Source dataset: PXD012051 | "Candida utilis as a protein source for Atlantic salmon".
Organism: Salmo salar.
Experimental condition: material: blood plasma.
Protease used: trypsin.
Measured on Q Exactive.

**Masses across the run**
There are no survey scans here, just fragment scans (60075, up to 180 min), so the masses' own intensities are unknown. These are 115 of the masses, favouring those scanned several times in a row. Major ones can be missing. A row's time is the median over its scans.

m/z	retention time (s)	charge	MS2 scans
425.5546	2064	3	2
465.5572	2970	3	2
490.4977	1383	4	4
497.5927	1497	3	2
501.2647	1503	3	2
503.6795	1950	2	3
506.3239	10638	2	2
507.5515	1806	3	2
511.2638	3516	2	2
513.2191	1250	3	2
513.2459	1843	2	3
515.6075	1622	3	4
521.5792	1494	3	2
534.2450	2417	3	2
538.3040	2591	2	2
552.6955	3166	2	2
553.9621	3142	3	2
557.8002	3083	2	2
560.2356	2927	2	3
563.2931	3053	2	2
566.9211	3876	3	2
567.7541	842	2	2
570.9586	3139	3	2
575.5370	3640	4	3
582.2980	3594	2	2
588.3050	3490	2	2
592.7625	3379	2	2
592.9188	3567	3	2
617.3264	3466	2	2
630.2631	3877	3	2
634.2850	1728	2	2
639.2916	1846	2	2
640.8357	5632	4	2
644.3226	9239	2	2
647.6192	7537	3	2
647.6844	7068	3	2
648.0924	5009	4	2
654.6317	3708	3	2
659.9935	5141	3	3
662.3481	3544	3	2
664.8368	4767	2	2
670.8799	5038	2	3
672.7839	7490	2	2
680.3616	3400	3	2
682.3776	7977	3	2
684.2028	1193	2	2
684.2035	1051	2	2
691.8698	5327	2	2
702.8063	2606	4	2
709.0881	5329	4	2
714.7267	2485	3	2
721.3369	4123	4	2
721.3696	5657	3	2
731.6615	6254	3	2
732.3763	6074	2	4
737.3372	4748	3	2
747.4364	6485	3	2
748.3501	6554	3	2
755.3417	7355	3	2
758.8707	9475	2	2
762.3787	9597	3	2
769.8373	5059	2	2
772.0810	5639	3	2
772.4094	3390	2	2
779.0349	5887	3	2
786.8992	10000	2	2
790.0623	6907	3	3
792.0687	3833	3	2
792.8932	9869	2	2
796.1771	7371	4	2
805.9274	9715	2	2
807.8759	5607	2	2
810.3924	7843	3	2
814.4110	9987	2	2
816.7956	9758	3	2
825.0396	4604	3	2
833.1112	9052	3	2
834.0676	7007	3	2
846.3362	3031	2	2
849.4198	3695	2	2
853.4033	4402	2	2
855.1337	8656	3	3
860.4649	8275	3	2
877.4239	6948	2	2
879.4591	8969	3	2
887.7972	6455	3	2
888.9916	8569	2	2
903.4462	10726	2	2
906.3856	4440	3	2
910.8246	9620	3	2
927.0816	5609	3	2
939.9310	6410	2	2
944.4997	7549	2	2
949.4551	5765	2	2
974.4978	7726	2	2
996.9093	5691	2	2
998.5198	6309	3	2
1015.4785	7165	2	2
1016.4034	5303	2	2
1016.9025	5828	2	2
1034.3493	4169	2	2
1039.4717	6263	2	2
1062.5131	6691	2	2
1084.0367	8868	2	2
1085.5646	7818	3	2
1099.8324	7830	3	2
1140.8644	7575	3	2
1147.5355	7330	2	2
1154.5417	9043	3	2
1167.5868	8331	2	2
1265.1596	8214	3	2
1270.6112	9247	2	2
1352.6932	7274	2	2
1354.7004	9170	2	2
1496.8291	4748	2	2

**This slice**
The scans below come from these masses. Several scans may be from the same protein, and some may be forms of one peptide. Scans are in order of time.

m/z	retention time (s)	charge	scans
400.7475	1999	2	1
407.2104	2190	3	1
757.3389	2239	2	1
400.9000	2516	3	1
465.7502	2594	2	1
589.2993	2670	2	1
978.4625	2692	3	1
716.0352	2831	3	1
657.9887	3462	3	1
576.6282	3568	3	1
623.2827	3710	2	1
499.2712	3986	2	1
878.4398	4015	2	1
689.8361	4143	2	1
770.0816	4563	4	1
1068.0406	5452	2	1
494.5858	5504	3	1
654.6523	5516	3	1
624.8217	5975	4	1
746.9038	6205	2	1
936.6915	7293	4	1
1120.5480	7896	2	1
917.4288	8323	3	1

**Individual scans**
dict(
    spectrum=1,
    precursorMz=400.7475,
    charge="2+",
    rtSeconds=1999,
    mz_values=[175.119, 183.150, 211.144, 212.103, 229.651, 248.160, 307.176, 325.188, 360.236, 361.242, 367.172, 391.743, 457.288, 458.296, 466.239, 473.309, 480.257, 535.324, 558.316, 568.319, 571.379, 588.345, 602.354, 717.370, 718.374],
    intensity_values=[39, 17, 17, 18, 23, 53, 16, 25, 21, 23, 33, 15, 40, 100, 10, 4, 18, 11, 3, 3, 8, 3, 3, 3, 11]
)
Identified fragments: int. IP-CO 183.150, int. IP 211.144, b(2)-H2O 212.103, y(4)²⁺ 229.651, y(2) 248.160, b(3)-H2O 325.188, y(3) 361.242, parent-H2O²⁺ 391.743, y(4) 458.296, b(5)-H2O 535.324, y(5) 571.379
Candidate: QTIPLTK
Probability correct: 80%
Source protein: Hepatocyte growth factor-like protein isoform X1 (LOC106566001, A0A1S3LE48), if the peptide is right

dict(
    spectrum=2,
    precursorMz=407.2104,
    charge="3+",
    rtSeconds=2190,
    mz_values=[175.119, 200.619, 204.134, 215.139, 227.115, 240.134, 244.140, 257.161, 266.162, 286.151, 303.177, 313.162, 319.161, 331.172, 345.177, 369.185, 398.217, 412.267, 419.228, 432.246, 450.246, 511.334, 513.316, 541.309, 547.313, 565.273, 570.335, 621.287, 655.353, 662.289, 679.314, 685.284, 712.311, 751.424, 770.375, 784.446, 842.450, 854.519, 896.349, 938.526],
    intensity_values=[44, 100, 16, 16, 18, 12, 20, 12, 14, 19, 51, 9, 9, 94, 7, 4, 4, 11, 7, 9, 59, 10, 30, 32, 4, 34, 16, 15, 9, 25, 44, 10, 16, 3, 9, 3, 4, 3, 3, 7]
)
Identified fragments: y(1) 175.119, b(2)-NH3 227.115, b(2) 244.140, y(2)-NH3 286.151, y(2) 303.177, b(3)-H2O 313.162, b(3) 331.172, y(3) 450.246, a(5) 513.316, b(5) 541.309, y(4) 565.273, b(6) 655.353, y(5)-NH3 662.289, y(5) 679.314, b(7) 770.375
Candidate: SRSPLNDFQR
Probability correct: 99%
Source protein: a variant or close relative of Hepatocyte growth factor-like protein isoform X1 (LOC106566001, A0A1S3LE48)

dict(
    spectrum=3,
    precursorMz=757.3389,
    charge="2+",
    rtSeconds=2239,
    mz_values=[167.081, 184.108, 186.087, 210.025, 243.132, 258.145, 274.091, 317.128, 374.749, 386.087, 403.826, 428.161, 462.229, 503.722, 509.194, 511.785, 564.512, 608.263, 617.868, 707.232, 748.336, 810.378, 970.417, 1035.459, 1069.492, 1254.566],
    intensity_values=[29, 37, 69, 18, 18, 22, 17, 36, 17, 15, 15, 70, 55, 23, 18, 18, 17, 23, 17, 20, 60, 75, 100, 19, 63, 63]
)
Identified fragments: int. GQ 186.087, y(2)-H2O 258.145, b(3) 317.128, b(4)-NH3 428.161, y(3) 462.229, parent-H2O²⁺ 748.336, y(7) 810.378, y(8) 970.417, y(9) 1069.492, y(11) 1254.566
Candidate: QMGQVC[+57.0215]GGPHWEK
Probability correct: 99%
Source protein: Cysteine-rich motor neuron 1 protein (LOC106613828, A0A1S3T5U8)

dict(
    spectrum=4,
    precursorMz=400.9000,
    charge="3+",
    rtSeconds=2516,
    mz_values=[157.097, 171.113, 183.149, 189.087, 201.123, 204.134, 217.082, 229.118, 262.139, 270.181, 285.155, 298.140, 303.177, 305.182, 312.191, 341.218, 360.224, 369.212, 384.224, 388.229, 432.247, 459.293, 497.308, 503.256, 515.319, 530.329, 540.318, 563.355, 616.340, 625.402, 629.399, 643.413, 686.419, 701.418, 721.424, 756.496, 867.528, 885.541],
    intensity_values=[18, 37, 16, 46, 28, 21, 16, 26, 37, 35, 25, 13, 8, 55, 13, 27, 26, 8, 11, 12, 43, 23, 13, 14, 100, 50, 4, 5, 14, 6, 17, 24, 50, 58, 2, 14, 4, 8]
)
Identified fragments: a(2) 189.087, y(4)-NH3²⁺ 201.123, y(2) 204.134, b(2) 217.082, b(3)-H2O 298.140, y(3) 305.182, int. PIT 312.191, int. PITG 369.212, y(5)-H2O 497.308, y(5) 515.319, y(6)-H2O 625.402, y(6) 643.413, y(7) 756.496, y(8)-H2O 867.528, y(8) 885.541
Candidate: DTVEIKPITGK
Probability correct: 99%
Source protein: Fibrinogen gamma chain (fgg, A0A1S3RF10)

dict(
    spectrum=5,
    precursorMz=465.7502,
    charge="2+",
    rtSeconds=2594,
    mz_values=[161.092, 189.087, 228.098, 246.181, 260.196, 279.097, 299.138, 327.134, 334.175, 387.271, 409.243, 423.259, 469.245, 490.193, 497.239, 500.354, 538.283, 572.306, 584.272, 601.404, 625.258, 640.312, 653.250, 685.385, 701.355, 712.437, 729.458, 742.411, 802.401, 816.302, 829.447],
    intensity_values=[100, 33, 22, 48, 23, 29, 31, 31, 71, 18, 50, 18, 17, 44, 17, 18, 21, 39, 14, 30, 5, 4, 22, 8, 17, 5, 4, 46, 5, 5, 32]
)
Identified fragments: a(2) 161.092, b(2) 189.087, b(3)-H2O 228.098, y(2) 246.181, int. YY-CO 299.138, int. YY 327.134, int. GLY 334.175, y(3) 409.243, int. GLYY 497.239, y(4) 572.306, y(5) 685.385, y(6) 742.411, y(7) 829.447
Candidate: TSGLYYVK
Probability correct: 99%
Source protein: Fibrinogen gamma chain (fgg, A0A1S3RF10)

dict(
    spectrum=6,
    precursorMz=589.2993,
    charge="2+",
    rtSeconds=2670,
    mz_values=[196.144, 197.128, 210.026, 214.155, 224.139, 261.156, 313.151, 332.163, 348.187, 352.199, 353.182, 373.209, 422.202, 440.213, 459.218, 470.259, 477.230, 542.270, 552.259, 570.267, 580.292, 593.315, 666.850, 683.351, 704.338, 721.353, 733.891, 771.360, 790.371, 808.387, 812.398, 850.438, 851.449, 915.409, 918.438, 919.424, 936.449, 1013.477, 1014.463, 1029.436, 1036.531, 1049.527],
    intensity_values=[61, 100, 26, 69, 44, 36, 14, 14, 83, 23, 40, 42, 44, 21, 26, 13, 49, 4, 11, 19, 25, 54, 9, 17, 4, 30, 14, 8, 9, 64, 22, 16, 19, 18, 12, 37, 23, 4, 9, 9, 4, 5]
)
Identified fragments: a(2) 214.155, b(2)-H2O 224.139, y(2) 261.156, int. SML 332.163, y(3) 348.187, b(3)-H2O 352.199, b(3)-NH3 353.182, b(4)-NH3 440.213, y(4)-H2O 459.218, y(4) 477.230, b(5)-H2O 570.267, parent-H2O²⁺ 580.292, b(6)-H2O 683.351, y(6) 721.353, y(7)-H2O 790.371, y(7) 808.387, b(7)-H2O 812.398, y(8)-H2O 918.438, y(8)-NH3 919.424, y(8) 936.449, b(9)-H2O 1013.477, b(9)-NH3 1014.463, y(9) 1049.527
Candidate: QLQSMLESNK
Probability correct: 99%
Source protein: Fibrinogen gamma chain (fgg, A0A1S3RF10)

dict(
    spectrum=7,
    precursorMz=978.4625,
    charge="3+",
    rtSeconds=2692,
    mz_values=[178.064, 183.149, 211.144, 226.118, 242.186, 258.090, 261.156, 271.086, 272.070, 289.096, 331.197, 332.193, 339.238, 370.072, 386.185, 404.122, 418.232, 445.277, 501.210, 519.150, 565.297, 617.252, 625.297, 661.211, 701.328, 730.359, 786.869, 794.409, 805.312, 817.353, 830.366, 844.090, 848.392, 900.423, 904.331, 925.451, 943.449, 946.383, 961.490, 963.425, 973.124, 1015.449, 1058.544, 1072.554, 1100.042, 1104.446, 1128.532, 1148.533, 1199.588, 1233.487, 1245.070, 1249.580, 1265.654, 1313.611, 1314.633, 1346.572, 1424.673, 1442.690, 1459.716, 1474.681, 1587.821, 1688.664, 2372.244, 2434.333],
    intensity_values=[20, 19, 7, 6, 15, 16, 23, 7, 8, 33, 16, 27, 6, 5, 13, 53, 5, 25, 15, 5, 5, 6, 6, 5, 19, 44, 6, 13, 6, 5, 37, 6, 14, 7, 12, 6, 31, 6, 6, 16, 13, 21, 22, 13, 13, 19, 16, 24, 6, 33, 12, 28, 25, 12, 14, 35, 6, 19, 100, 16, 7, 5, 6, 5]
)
Identified fragments: int. PI-CO 183.149, int. PI 211.144, int. IK 242.186, int. PC[+57.0215] 258.090, y(2) 261.156, b(2)-H2O 271.086, b(2)-NH3 272.070, b(2) 289.096, y(3) 332.193, int. IKP 339.238, int. PC[+57.0215]K 386.185, b(3) 404.122, y(4) 445.277, int. DPC[+57.0215]K 501.210, int. DC[+57.0215]QD 519.150, b(10)²⁺ 617.252, y(11)²⁺ 625.297, b(5) 661.211, int. PC[+57.0215]KDTV 701.328, y(13)²⁺ 730.359, y(14)²⁺ 794.409, y(7)-H2O 830.366, y(22)³⁺ 844.090, y(7) 848.392, b(7) 904.331, y(8)-NH3 946.383, y(8) 963.425, b(9) 1104.446, y(10) 1148.533, b(10) 1233.487, b(21)²⁺ 1245.070, y(11) 1249.580, y(22)²⁺ 1265.654, y(23)-NH3²⁺ 1314.633, b(11) 1346.572, y(13)-NH3 1442.690, y(13) 1459.716, b(12) 1474.681, y(14) 1587.821
Candidate: C[+57.0215]QDPC[+57.0215]KDTVEIKPITGKDC[+57.0215]QDIANK
Probability correct: 99%
Source protein: Fibrinogen gamma chain (fgg, A0A1S3RF10)

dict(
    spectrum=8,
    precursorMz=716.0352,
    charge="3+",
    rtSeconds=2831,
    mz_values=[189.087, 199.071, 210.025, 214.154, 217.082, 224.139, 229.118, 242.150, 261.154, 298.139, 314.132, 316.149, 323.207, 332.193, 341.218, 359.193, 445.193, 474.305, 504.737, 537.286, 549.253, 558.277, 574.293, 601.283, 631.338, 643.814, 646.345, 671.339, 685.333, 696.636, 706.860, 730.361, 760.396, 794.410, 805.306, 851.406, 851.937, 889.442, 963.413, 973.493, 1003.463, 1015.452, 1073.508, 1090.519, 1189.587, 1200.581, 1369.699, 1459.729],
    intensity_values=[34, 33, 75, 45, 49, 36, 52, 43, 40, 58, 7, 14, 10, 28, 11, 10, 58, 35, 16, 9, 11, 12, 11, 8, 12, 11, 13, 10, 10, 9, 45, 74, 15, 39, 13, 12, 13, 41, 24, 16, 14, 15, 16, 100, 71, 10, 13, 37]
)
Identified fragments: a(2) 189.087, b(2)-H2O 199.071, b(2) 217.082, y(2) 261.154, b(3)-H2O 298.139, b(3) 316.149, y(3) 332.193, b(4) 445.193, b(5) 558.277, y(6)-NH3 671.339, y(13)²⁺ 730.361, y(14)²⁺ 794.410, y(8) 963.413, y(9)-H2O 1073.508, y(13) 1459.729
Candidate: DTVEIKPITGKDC[+57.0215]QDIANK isolated at M+1
Probability correct: 90%
Source protein: Fibrinogen gamma chain (fgg, A0A1S3RF10)

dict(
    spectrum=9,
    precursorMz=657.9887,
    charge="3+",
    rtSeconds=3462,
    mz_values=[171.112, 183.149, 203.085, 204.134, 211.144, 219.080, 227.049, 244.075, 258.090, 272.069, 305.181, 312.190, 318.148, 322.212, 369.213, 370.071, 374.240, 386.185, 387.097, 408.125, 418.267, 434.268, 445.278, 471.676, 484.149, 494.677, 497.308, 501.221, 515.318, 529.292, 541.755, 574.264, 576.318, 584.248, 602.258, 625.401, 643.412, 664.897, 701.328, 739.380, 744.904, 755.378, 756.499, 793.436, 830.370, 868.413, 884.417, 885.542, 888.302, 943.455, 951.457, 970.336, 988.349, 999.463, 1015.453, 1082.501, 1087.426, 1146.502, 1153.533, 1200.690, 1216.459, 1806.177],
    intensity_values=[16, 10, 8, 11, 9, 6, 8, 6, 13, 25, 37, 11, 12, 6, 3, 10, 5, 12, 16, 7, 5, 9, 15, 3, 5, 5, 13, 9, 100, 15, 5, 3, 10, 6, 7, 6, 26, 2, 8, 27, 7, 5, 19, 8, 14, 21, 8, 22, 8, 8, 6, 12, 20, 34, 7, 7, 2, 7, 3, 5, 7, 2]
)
Against scan 4, this peptide measures about 771.27 Da heavier. Recurring here: scan 4's y(2), y(3), y(5), y(6), y(7) and y(8). Moved by the same mass: that scan's b(2) to 988.349 (b(8) here).
Identified fragments: int. PI-CO 183.149, y(2) 204.134, int. PI 211.144, a(2) 244.075, int. PC[+57.0215] 258.090, b(2) 272.069, y(3) 305.181, int. PIT 312.190, y(6)²⁺ 322.212, int. PITG 369.213, b(3)-NH3 370.071, int. PC[+57.0215]K 386.185, b(3) 387.097, y(4) 418.267, y(8)-H2O²⁺ 434.268, b(4) 484.149, b(8)²⁺ 494.677, y(5)-H2O 497.308, y(5) 515.318, y(14)³⁺ 529.292, int. PC[+57.0215]KDT 602.258, y(6)-H2O 625.401, y(6) 643.412, y(12)²⁺ 664.897, int. PC[+57.0215]KDTV 701.328, y(13)²⁺ 744.904, y(7) 756.499, y(14)²⁺ 793.436, y(8) 885.542, b(8)-H2O 970.336, b(8) 988.349, b(9) 1087.426, y(11) 1200.690, b(10) 1216.459
Candidate: C[+57.0215]Q[-17.0265]DPC[+57.0215]KDTVEIKPITGK
Probability correct: 75%
Source protein: Fibrinogen gamma chain (fgg, A0A1S3RF10), if the peptide is right

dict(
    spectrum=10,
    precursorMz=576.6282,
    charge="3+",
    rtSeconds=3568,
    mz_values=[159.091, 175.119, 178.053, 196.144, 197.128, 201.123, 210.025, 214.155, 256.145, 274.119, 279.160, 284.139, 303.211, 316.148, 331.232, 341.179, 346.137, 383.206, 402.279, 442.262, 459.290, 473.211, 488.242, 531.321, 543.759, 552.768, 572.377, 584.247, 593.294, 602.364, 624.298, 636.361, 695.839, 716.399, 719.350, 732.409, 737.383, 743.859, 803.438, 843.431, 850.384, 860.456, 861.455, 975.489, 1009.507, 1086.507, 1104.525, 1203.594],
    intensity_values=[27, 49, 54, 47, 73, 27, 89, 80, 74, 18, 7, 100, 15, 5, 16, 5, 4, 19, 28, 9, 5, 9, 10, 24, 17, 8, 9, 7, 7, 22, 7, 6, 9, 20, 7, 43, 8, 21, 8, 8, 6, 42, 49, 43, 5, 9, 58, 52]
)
Identified fragments: Imm-W 159.091, y(1) 175.119, a(2) 214.155, int. PW-CO 256.145, int. PW 284.139, y(2) 303.211, int. PWV 383.206, y(3) 402.279, y(9)²⁺ 488.242, y(4) 531.321, y(10)-H2O²⁺ 543.759, y(10)²⁺ 552.768, y(11)-H2O²⁺ 593.294, y(5) 602.364, y(6) 716.399, y(13)²⁺ 743.859, y(7) 803.438, y(8)-NH3 843.431, y(8) 860.456, y(9) 975.489, y(10)-H2O 1086.507, y(10) 1104.525, y(11) 1203.594
Candidate: QLPWVEDGSNAEVKR
Probability correct: 99%
Source protein: Hepatocyte growth factor-like protein isoform X1 (LOC106566001, A0A1S3LE48)

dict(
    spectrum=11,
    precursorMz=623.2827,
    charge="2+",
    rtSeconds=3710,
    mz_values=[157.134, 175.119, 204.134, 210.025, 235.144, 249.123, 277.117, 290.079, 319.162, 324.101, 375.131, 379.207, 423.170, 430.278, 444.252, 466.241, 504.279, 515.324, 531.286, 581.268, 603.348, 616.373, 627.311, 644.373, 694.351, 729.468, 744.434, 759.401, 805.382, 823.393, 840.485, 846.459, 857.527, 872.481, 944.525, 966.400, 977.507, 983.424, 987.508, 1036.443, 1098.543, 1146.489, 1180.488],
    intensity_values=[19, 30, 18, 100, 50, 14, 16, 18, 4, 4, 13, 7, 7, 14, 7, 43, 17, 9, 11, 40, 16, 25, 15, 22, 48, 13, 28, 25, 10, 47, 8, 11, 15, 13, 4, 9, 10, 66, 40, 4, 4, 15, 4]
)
Identified fragments: y(1) 175.119, a(2) 235.144, int. C[+57.0215]E 290.079, int. YC[+57.0215] 324.101, y(3) 379.207, b(3) 423.170, y(4) 466.241, y(5) 581.268, y(6) 694.351, y(7)-H2O 805.382, y(7) 823.393, y(8)-NH3 966.400, y(8) 983.424, y(9) 1146.489
Candidate: VYC[+57.0215]EIDSFGR
Probability correct: 99%
Source protein: Fibrinogen gamma chain (fgg, A0A1S3RF10)

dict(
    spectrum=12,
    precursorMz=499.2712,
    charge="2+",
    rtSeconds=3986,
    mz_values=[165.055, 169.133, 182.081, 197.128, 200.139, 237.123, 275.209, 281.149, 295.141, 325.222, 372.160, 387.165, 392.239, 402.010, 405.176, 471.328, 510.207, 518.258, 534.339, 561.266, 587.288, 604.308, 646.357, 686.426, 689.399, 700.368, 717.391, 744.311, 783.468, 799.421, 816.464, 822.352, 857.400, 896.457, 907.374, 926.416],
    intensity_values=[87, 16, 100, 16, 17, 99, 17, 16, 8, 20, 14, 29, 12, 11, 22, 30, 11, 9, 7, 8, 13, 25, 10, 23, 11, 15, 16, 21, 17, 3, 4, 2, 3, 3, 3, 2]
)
Identified fragments: y(1) 182.081, b(2) 200.139, y(2) 281.149, int. EQF-H2O 387.165, int. EQF 405.176, int. EQFL 518.258, b(5) 604.308, a(6) 689.399, b(6)-NH3 700.368, b(6) 717.391, b(7) 816.464
Candidate: AKEQFLVY
Probability correct: 95%
Source protein: Fibrinogen gamma chain (fgg, A0A1S3RF10)

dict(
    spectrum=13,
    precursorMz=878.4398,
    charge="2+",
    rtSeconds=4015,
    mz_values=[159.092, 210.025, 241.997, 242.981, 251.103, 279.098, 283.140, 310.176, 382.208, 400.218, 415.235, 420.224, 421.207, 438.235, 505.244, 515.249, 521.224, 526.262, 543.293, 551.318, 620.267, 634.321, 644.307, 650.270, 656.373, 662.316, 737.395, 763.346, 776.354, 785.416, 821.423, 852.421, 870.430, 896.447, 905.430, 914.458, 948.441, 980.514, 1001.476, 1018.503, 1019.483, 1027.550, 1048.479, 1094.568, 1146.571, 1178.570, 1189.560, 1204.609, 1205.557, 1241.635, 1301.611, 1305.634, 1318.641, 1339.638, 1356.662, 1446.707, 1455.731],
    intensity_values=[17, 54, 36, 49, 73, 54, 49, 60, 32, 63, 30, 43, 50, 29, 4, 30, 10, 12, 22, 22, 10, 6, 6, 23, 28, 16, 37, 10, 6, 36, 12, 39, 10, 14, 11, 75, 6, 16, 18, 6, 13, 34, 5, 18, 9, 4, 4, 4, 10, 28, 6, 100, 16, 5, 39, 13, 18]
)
Identified fragments: Imm-W 159.092, b(3)-H2O 283.140, y(2) 310.176, b(4)-H2O 382.208, b(4) 400.218, y(3)-H2O 420.224, y(3)-NH3 421.207, y(3) 438.235, int. DFNK 505.244, b(5) 515.249, int. KDWI 543.293, y(4) 551.318, a(6) 634.321, b(6)-H2O 644.307, b(6) 662.316, y(5) 737.395, b(7) 776.354, y(6) 852.421, y(7) 980.514, b(9)-H2O 1001.476, b(9) 1019.483, y(8) 1094.568, b(10) 1205.557, y(9) 1241.635, b(11)-NH3 1301.611, b(11) 1318.641, y(10)-NH3 1339.638, y(10) 1356.662, b(12) 1446.707, y(11) 1455.731
Candidate: DGKVDFNKDWIQYK
Probability correct: 99%
Source protein: Fibrinogen gamma chain (fgg, A0A1S3RF10)

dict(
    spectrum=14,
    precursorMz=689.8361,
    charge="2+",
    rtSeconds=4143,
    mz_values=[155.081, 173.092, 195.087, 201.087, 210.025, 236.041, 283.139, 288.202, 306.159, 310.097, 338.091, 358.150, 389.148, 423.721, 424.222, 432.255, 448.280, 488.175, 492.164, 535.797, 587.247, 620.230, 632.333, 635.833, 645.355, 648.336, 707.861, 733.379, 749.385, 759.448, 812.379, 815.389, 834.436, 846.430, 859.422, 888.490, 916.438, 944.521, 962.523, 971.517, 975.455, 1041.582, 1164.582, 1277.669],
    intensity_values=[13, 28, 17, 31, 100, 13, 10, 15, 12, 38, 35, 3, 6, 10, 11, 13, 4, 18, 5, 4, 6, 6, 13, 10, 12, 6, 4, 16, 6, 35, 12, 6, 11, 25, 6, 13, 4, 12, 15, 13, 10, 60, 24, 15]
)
Identified fragments: int. PGQ 283.139, y(2) 288.202, a(3) 310.097, b(3) 338.091, b(5) 492.164, y(6) 759.448, y(8) 944.521, y(9) 1041.582
Candidate: C[+39.9949]GHPGQPNIFIR
Probability correct: 40%
Source protein: Hepatocyte growth factor-like protein isoform X1 (LOC106566001, A0A1S3LE48), if the peptide is right

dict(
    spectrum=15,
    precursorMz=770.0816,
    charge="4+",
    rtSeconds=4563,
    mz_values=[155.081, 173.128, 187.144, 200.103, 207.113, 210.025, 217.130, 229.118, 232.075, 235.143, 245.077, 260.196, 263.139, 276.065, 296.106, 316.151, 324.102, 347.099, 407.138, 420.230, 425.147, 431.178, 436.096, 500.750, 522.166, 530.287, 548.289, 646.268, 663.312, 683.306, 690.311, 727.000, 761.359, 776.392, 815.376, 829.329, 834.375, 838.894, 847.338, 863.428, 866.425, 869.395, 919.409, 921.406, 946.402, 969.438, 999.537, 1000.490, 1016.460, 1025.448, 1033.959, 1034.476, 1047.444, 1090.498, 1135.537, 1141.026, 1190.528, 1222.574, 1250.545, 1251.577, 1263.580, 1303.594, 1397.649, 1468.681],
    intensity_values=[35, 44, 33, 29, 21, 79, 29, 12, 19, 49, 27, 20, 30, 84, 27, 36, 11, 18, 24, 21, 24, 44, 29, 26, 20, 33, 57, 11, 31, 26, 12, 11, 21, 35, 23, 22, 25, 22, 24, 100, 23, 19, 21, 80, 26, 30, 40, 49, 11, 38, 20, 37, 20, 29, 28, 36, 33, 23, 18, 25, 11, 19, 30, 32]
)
Identified fragments: b(3) 200.103, y(2) 260.196, int. SLD 316.151, int. AC[+57.0215]D 347.099, int. C[+57.0215]YT-H2O 407.138, y(3) 420.230, int. C[+57.0215]YT 425.147, int. C[+57.0215]DC[+57.0215] 436.096, y(8)²⁺ 500.750, y(4) 548.289, y(5) 663.312, y(11)-H2O²⁺ 690.311, y(18)³⁺ 727.000, y(13)-H2O²⁺ 761.359, y(6) 776.392, y(14)²⁺ 838.894, y(7) 863.428, y(16)²⁺ 969.438, y(8) 1000.490, y(11) 1397.649, y(12) 1468.681
Candidate: AGAC[+57.0215]DC[+57.0215]YTLQTC[+57.0215]HAAFSYHSLDQC[+57.0215]LK
Probability correct: 99%
Source protein: Cysteine-rich motor neuron 1 protein (LOC106613828, A0A1S3T5U8)

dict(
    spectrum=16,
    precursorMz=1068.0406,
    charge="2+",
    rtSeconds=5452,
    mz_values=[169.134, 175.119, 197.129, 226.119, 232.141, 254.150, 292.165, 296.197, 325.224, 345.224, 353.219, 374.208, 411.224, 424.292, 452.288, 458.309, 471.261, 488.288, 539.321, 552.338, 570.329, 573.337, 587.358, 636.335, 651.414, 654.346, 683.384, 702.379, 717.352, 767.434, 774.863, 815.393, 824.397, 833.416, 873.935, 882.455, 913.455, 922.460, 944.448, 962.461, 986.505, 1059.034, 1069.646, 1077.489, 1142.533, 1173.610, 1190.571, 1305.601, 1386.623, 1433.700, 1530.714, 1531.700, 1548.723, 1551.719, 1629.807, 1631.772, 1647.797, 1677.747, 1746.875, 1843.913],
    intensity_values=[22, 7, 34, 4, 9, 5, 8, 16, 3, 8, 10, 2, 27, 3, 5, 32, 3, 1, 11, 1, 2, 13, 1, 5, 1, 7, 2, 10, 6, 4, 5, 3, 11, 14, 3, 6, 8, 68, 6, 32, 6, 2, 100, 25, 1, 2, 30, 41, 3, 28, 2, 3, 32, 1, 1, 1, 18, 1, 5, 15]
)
Identified fragments: int. PV-CO 169.134, y(1) 175.119, int. PV 197.129, y(2) 232.141, b(2) 292.165, int. PVV 296.197, int. KPV 325.224, y(3) 345.224, int. PVVD 411.224, int. KPVV 424.292, y(4) 458.309, b(4)-NH3 471.261, b(4) 488.288, int. PVVDK 539.321, b(5)-NH3 570.329, y(5) 573.337, b(5) 587.358, int. PVVDKD 654.346, b(6) 702.379, b(12)²⁺ 717.352, y(13)²⁺ 774.863, y(14)²⁺ 824.397, y(7) 833.416, y(15)²⁺ 873.935, y(16)-H2O²⁺ 913.455, y(16)²⁺ 922.460, y(8)-H2O 944.448, y(8) 962.461, y(17)²⁺ 986.505, parent-H2O²⁺ 1059.034, y(9) 1077.489, b(10) 1173.610, y(10) 1190.571, y(11) 1305.601, b(12) 1433.700, y(13)-H2O 1530.714, y(13)-NH3 1531.700, y(13) 1548.723, y(14) 1647.797, y(15) 1746.875, y(16) 1843.913
Candidate: YKPVVDKDLDEMEDILGR
Probability correct: 99%
Source protein: Fibrinogen gamma chain (fgg, A0A1S3RF10)

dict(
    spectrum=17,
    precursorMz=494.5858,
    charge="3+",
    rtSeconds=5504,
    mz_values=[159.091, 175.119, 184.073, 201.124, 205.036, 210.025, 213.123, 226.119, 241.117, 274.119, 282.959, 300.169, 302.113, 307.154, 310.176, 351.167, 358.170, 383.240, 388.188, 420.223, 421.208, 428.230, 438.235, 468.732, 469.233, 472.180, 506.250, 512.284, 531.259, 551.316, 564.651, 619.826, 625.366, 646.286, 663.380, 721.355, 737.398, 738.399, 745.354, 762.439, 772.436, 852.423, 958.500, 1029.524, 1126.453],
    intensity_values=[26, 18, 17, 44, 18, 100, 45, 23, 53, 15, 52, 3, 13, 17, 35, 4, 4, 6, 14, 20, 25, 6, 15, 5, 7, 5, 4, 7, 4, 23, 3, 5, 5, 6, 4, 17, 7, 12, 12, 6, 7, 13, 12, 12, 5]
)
Compared with scan 13, this peptide measures about 274.13 Da lighter. Shared peaks include that scan's y(2), y(3), y(4), y(5) and y(6). Moved by the same mass: that scan's b(5) to 241.117 (b(2) here), b(6) to 388.188 (b(3) here), b(9) to 745.354 (b(6) here).
Identified fragments: Imm-W 159.091, a(2) 213.123, b(2) 241.117, b(5)-NH3²⁺ 307.154, y(2) 310.176, int. NKD 358.170, b(3) 388.188, y(3)-H2O 420.223, y(3)-NH3 421.208, int. WIQ 428.230, y(3) 438.235, y(4) 551.316, y(5) 737.398, b(6) 745.354, y(6) 852.423
Candidate: [+26.0157]-VDFNKDWIQYK
Probability correct: 85%
Source protein: Fibrinogen gamma chain (fgg, A0A1S3RF10)

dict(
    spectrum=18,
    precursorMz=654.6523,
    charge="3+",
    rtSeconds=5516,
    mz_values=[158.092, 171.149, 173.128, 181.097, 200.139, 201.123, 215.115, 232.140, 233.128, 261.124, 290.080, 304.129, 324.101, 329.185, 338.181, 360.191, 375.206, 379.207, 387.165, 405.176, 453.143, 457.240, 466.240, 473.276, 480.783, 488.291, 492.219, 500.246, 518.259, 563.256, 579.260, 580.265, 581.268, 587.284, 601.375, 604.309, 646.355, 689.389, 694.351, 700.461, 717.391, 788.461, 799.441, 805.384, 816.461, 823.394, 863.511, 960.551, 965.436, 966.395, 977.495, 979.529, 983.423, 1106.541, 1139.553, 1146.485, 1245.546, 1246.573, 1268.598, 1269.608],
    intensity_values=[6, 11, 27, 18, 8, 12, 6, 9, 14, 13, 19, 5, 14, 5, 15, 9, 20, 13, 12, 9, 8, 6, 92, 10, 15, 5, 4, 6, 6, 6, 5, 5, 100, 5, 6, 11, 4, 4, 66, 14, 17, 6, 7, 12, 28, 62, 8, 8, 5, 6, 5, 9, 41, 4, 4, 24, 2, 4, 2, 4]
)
Against scan 11, this peptide measures about 716.38 Da heavier. Shared peaks include scan 11's y(3), y(4), y(5), y(6), y(7), y(8) and y(9). Moved by the same mass: scan 11's b(3) to 1139.553 (b(9) here).
Identified fragments: y(1)-NH3 158.092, b(2) 200.139, y(2)-NH3 215.115, y(2) 232.140, int. C[+57.0215]E 290.080, int. YC[+57.0215] 324.101, b(3) 329.185, y(3) 379.207, int. EQF-H2O 387.165, int. EQF 405.176, int. YC[+57.0215]E 453.143, b(4) 457.240, y(4) 466.240, y(8)²⁺ 492.219, int. EQFL 518.259, y(5)-H2O 563.256, y(5) 581.268, b(5)-NH3 587.284, b(5) 604.309, y(6) 694.351, b(6) 717.391, a(7) 788.461, b(7)-NH3 799.441, y(7)-H2O 805.384, b(7) 816.461, y(7) 823.394, y(8)-NH3 966.395, b(8) 979.529, y(8) 983.423, b(9) 1139.553, y(9) 1146.485, y(10) 1245.546, b(10) 1268.598
Candidate: AKEQFLVYC[+57.0215]EIDSFGR
Probability correct: 99%
Source protein: Fibrinogen gamma chain (fgg, A0A1S3RF10)

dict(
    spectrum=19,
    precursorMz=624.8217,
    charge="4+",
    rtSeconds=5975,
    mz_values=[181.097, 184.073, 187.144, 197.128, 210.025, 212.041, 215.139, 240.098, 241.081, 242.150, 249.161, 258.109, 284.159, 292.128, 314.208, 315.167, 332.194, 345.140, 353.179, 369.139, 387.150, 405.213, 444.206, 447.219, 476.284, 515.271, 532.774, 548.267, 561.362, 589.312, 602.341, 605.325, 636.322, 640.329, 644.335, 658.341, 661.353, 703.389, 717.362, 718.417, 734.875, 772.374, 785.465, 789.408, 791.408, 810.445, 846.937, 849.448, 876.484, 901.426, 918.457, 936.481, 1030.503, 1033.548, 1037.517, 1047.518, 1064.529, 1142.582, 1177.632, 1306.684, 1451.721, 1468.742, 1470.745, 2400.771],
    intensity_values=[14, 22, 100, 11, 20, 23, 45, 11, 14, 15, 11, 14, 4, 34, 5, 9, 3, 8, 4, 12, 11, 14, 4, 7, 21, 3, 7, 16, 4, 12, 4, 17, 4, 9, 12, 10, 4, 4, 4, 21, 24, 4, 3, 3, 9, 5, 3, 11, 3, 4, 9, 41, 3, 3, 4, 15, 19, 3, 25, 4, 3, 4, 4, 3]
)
Identified fragments: a(2) 187.144, b(2)-H2O 197.128, b(2) 215.139, int. QE-H2O 240.098, int. QI 242.150, int. QE 258.109, int. YQ 292.128, b(3) 314.208, int. VSQ 315.167, int. SQE 345.140, int. QEE-H2O 369.139, int. QEE 387.150, int. QIY 405.213, int. VSQE 444.206, y(4) 476.284, y(9)²⁺ 532.774, y(10)²⁺ 589.312, y(5) 605.325, b(6)-H2O 640.329, y(11)-H2O²⁺ 644.335, b(6) 658.341, y(6) 718.417, y(12)²⁺ 734.875, y(14)-NH3²⁺ 846.937, y(7) 849.448, y(8) 936.481, y(9)-NH3 1047.518, y(9) 1064.529, y(10) 1177.632, y(12)-NH3 1451.721, y(12) 1468.742
Candidate: TIVSQEEQIYQLQSMLESNKK
Probability correct: 99%
Source protein: Fibrinogen gamma chain (fgg, A0A1S3RF10)

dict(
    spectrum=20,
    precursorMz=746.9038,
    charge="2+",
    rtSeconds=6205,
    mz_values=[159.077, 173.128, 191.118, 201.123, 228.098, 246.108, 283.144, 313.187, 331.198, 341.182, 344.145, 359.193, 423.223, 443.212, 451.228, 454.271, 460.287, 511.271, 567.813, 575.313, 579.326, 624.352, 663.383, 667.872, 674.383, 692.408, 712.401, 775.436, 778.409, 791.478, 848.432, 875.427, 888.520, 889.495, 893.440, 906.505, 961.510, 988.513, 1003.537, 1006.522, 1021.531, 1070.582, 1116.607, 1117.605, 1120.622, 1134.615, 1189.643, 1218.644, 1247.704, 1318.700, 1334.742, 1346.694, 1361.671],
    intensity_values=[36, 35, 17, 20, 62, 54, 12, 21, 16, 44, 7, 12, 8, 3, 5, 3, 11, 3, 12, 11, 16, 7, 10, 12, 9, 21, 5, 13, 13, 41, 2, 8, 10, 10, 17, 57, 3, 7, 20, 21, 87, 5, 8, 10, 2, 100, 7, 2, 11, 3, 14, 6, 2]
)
Identified fragments: b(2) 159.077, int. SI-CO 173.128, int. SI 201.123, b(3)-H2O 228.098, b(3) 246.108, a(4) 331.198, b(4)-H2O 341.182, int. LDD 344.145, b(4) 359.193, y(3) 423.223, int. LDDV 443.212, b(5)-H2O 454.271, y(8)²⁺ 511.271, y(9)²⁺ 567.813, y(4) 579.326, y(10)²⁺ 624.352, y(11)²⁺ 667.872, y(5) 692.408, y(6) 791.478, y(7) 906.505, y(8) 1021.531, b(10) 1070.582, y(9)-H2O 1116.607, y(9)-H2O+i 1117.605, y(9) 1134.615, y(10) 1247.704, a(12) 1318.700, y(11) 1334.742, b(12) 1346.694
Candidate: SASILDDVLRFEK
Probability correct: 99%
Source protein: Fibrinogen gamma chain (fgg, A0A1S3RF10)

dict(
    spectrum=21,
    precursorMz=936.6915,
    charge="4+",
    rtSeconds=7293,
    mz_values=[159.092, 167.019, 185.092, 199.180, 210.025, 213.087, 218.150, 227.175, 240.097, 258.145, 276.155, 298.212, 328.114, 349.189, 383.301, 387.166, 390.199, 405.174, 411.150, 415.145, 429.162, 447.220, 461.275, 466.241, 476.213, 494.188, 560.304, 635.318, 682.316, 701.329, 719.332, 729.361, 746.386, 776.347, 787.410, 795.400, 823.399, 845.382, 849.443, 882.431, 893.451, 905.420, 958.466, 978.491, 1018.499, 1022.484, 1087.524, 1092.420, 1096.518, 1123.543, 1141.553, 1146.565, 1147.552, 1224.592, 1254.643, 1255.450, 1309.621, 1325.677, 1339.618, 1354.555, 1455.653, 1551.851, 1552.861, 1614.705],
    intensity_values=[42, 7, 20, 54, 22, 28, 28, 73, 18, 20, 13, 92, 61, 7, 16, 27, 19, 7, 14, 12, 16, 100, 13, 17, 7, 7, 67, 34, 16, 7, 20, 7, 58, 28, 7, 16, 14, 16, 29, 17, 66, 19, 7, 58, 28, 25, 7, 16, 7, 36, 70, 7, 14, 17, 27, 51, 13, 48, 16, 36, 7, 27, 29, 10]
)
Identified fragments: Imm-W 159.092, y(2)-H2O 258.145, y(2) 276.155, int. PDD 328.114, y(3) 390.199, int. SPDD 415.145, int. PDDT 429.162, y(4) 447.220, b(4) 476.213, y(5) 560.304, b(6)-H2O 701.329, b(6) 719.332, y(6)-NH3 729.361, y(6) 746.386, y(13)²⁺ 776.347, y(7) 893.451, b(7) 905.420, b(8) 1018.499, y(8) 1022.484, b(18)-NH3²⁺ 1087.524, y(9) 1123.543, b(9) 1146.565, y(10) 1224.592, b(10) 1309.621, y(11) 1339.618
Candidate: VDFNKDWIQYKEGFGYLSPDDTTEFWLGNEK isolated at M+2
Probability correct: 98%
Source protein: Fibrinogen gamma chain (fgg, A0A1S3RF10)

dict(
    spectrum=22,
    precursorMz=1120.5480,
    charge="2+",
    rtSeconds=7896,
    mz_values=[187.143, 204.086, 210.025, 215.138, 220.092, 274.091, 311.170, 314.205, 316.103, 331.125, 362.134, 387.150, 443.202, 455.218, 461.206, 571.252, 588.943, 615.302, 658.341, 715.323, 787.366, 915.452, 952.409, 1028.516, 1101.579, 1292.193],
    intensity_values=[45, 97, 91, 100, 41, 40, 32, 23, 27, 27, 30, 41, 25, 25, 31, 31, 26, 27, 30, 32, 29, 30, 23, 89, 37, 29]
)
Against scan 19, this peptide measures about 256.18 Da lighter. Recurring here: scan 19's b(2), b(3) and b(6).
Identified fragments: a(2) 187.143, b(2) 215.138, y(2) 220.092, b(3) 314.205, y(3)-H2O 331.125, int. QEE 387.150, int. SMLE 461.206, b(6) 658.341, b(8) 915.452, b(9) 1028.516
Candidate: TIVSQEEQIYQLQSMLESN
Probability correct: 90%
Source protein: Fibrinogen gamma chain (fgg, A0A1S3RF10)

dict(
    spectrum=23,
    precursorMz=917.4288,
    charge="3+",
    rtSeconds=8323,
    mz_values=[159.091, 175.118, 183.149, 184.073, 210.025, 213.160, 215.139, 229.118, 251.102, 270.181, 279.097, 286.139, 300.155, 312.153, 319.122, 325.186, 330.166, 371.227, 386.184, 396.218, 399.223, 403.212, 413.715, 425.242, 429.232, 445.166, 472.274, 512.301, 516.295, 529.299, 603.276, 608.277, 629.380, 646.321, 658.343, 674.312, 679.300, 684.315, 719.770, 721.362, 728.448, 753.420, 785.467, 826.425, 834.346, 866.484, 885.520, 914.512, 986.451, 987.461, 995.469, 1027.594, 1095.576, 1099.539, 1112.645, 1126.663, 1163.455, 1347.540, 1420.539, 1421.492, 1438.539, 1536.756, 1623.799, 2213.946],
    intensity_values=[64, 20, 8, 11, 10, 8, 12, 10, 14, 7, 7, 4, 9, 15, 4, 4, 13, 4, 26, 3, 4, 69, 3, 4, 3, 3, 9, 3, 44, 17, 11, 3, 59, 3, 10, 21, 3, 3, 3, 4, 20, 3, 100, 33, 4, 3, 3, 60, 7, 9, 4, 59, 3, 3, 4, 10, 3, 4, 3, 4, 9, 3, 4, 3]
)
Identified fragments: Imm-W 159.091, y(1) 175.118, int. VL 213.160, a(2) 251.102, int. GVI 270.181, b(2) 279.097, int. EGV 286.139, int. LEG 300.155, int. GGPL 325.186, y(3)-NH3 386.184, int. VLEG 399.223, y(3) 403.212, int. QNSD 445.166, y(4) 516.295, b(6) 603.276, y(5) 629.380, a(7) 646.321, b(7) 674.312, int. PLAC[+57.0215]QN 684.315, y(6) 728.448, y(7) 785.467, b(8) 834.346, y(8) 914.512, y(9) 1027.594, y(10) 1126.663, b(13) 1438.539
Candidate: DYGGPLAC[+57.0215]QNSDC[+57.0215]WVLEGVIIPMR
Probability correct: 99%
Source protein: Hepatocyte growth factor-like protein isoform X1 (LOC106566001, A0A1S3LE48)

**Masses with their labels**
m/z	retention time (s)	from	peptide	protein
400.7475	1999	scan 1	QTIPLTK (uncertain)	Hepatocyte growth factor-like protein isoform X1 (A0A1S3LE48), if the peptide is right
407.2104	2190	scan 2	SRSPLNDFQR	a variant or close relative of Hepatocyte growth factor-like protein isoform X1 (A0A1S3LE48)
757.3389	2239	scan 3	QMGQVC[+57.0215]GGPHWEK	Cysteine-rich motor neuron 1 protein (A0A1S3T5U8)
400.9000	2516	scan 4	DTVEIKPITGK	fgg
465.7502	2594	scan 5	TSGLYYVK	fgg
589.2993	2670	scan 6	QLQSMLESNK	fgg
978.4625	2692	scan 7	C[+57.0215]QDPC[+57.0215]KDTVEIKPITGKDC[+57.0215]QDIANK	fgg
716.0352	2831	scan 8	DTVEIKPITGKDC[+57.0215]QDIANK isolated at M+1	fgg
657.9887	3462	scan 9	C[+57.0215]Q[-17.0265]DPC[+57.0215]KDTVEIKPITGK (uncertain)	fgg, if the peptide is right
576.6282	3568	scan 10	QLPWVEDGSNAEVKR	Hepatocyte growth factor-like protein isoform X1 (A0A1S3LE48)
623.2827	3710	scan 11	VYC[+57.0215]EIDSFGR	fgg
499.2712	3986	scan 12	AKEQFLVY	fgg
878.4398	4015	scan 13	DGKVDFNKDWIQYK	fgg
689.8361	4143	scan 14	C[+39.9949]GHPGQPNIFIR (only a guess)	Hepatocyte growth factor-like protein isoform X1 (A0A1S3LE48), if the peptide is right
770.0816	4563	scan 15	AGAC[+57.0215]DC[+57.0215]YTLQTC[+57.0215]HAAFSYHSLDQC[+57.0215]LK	Cysteine-rich motor neuron 1 protein (A0A1S3T5U8)
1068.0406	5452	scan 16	YKPVVDKDLDEMEDILGR	fgg
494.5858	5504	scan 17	[+26.0157]-VDFNKDWIQYK	fgg
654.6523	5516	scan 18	AKEQFLVYC[+57.0215]EIDSFGR	fgg
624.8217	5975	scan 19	TIVSQEEQIYQLQSMLESNKK	fgg
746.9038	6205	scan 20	SASILDDVLRFEK	fgg
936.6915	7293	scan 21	VDFNKDWIQYKEGFGYLSPDDTTEFWLGNEK isolated at M+2	fgg
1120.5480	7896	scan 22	TIVSQEEQIYQLQSMLESN	fgg
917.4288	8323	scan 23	DYGGPLAC[+57.0215]QNSDC[+57.0215]WVLEGVIIPMR	Hepatocyte growth factor-like protein isoform X1 (A0A1S3LE48)

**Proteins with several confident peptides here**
- Scans 2, 10 and 23: 3 peptides of Hepatocyte growth factor-like protein isoform X1 (LOC106566001, A0A1S3LE48) or of its close relatives. Scans 1 and 14 may belong here too.
- Scans 3 and 15: 2 peptides of Cysteine-rich motor neuron 1 protein (LOC106613828, A0A1S3T5U8). These scans cover residues 104-116 and 168-193 of its 329 residues.
- Scans 4, 5, 6, 7, 8, 11, 12, 13, 16, 17, 18, 19, 20, 21 and 22: 15 peptides of Fibrinogen gamma chain (fgg, A0A1S3RF10). These scans cover residues 54-71, 105-138, 154-178, 182-189, 193-208 and 218-251 of its 429 residues. Scan 9 may belong here too.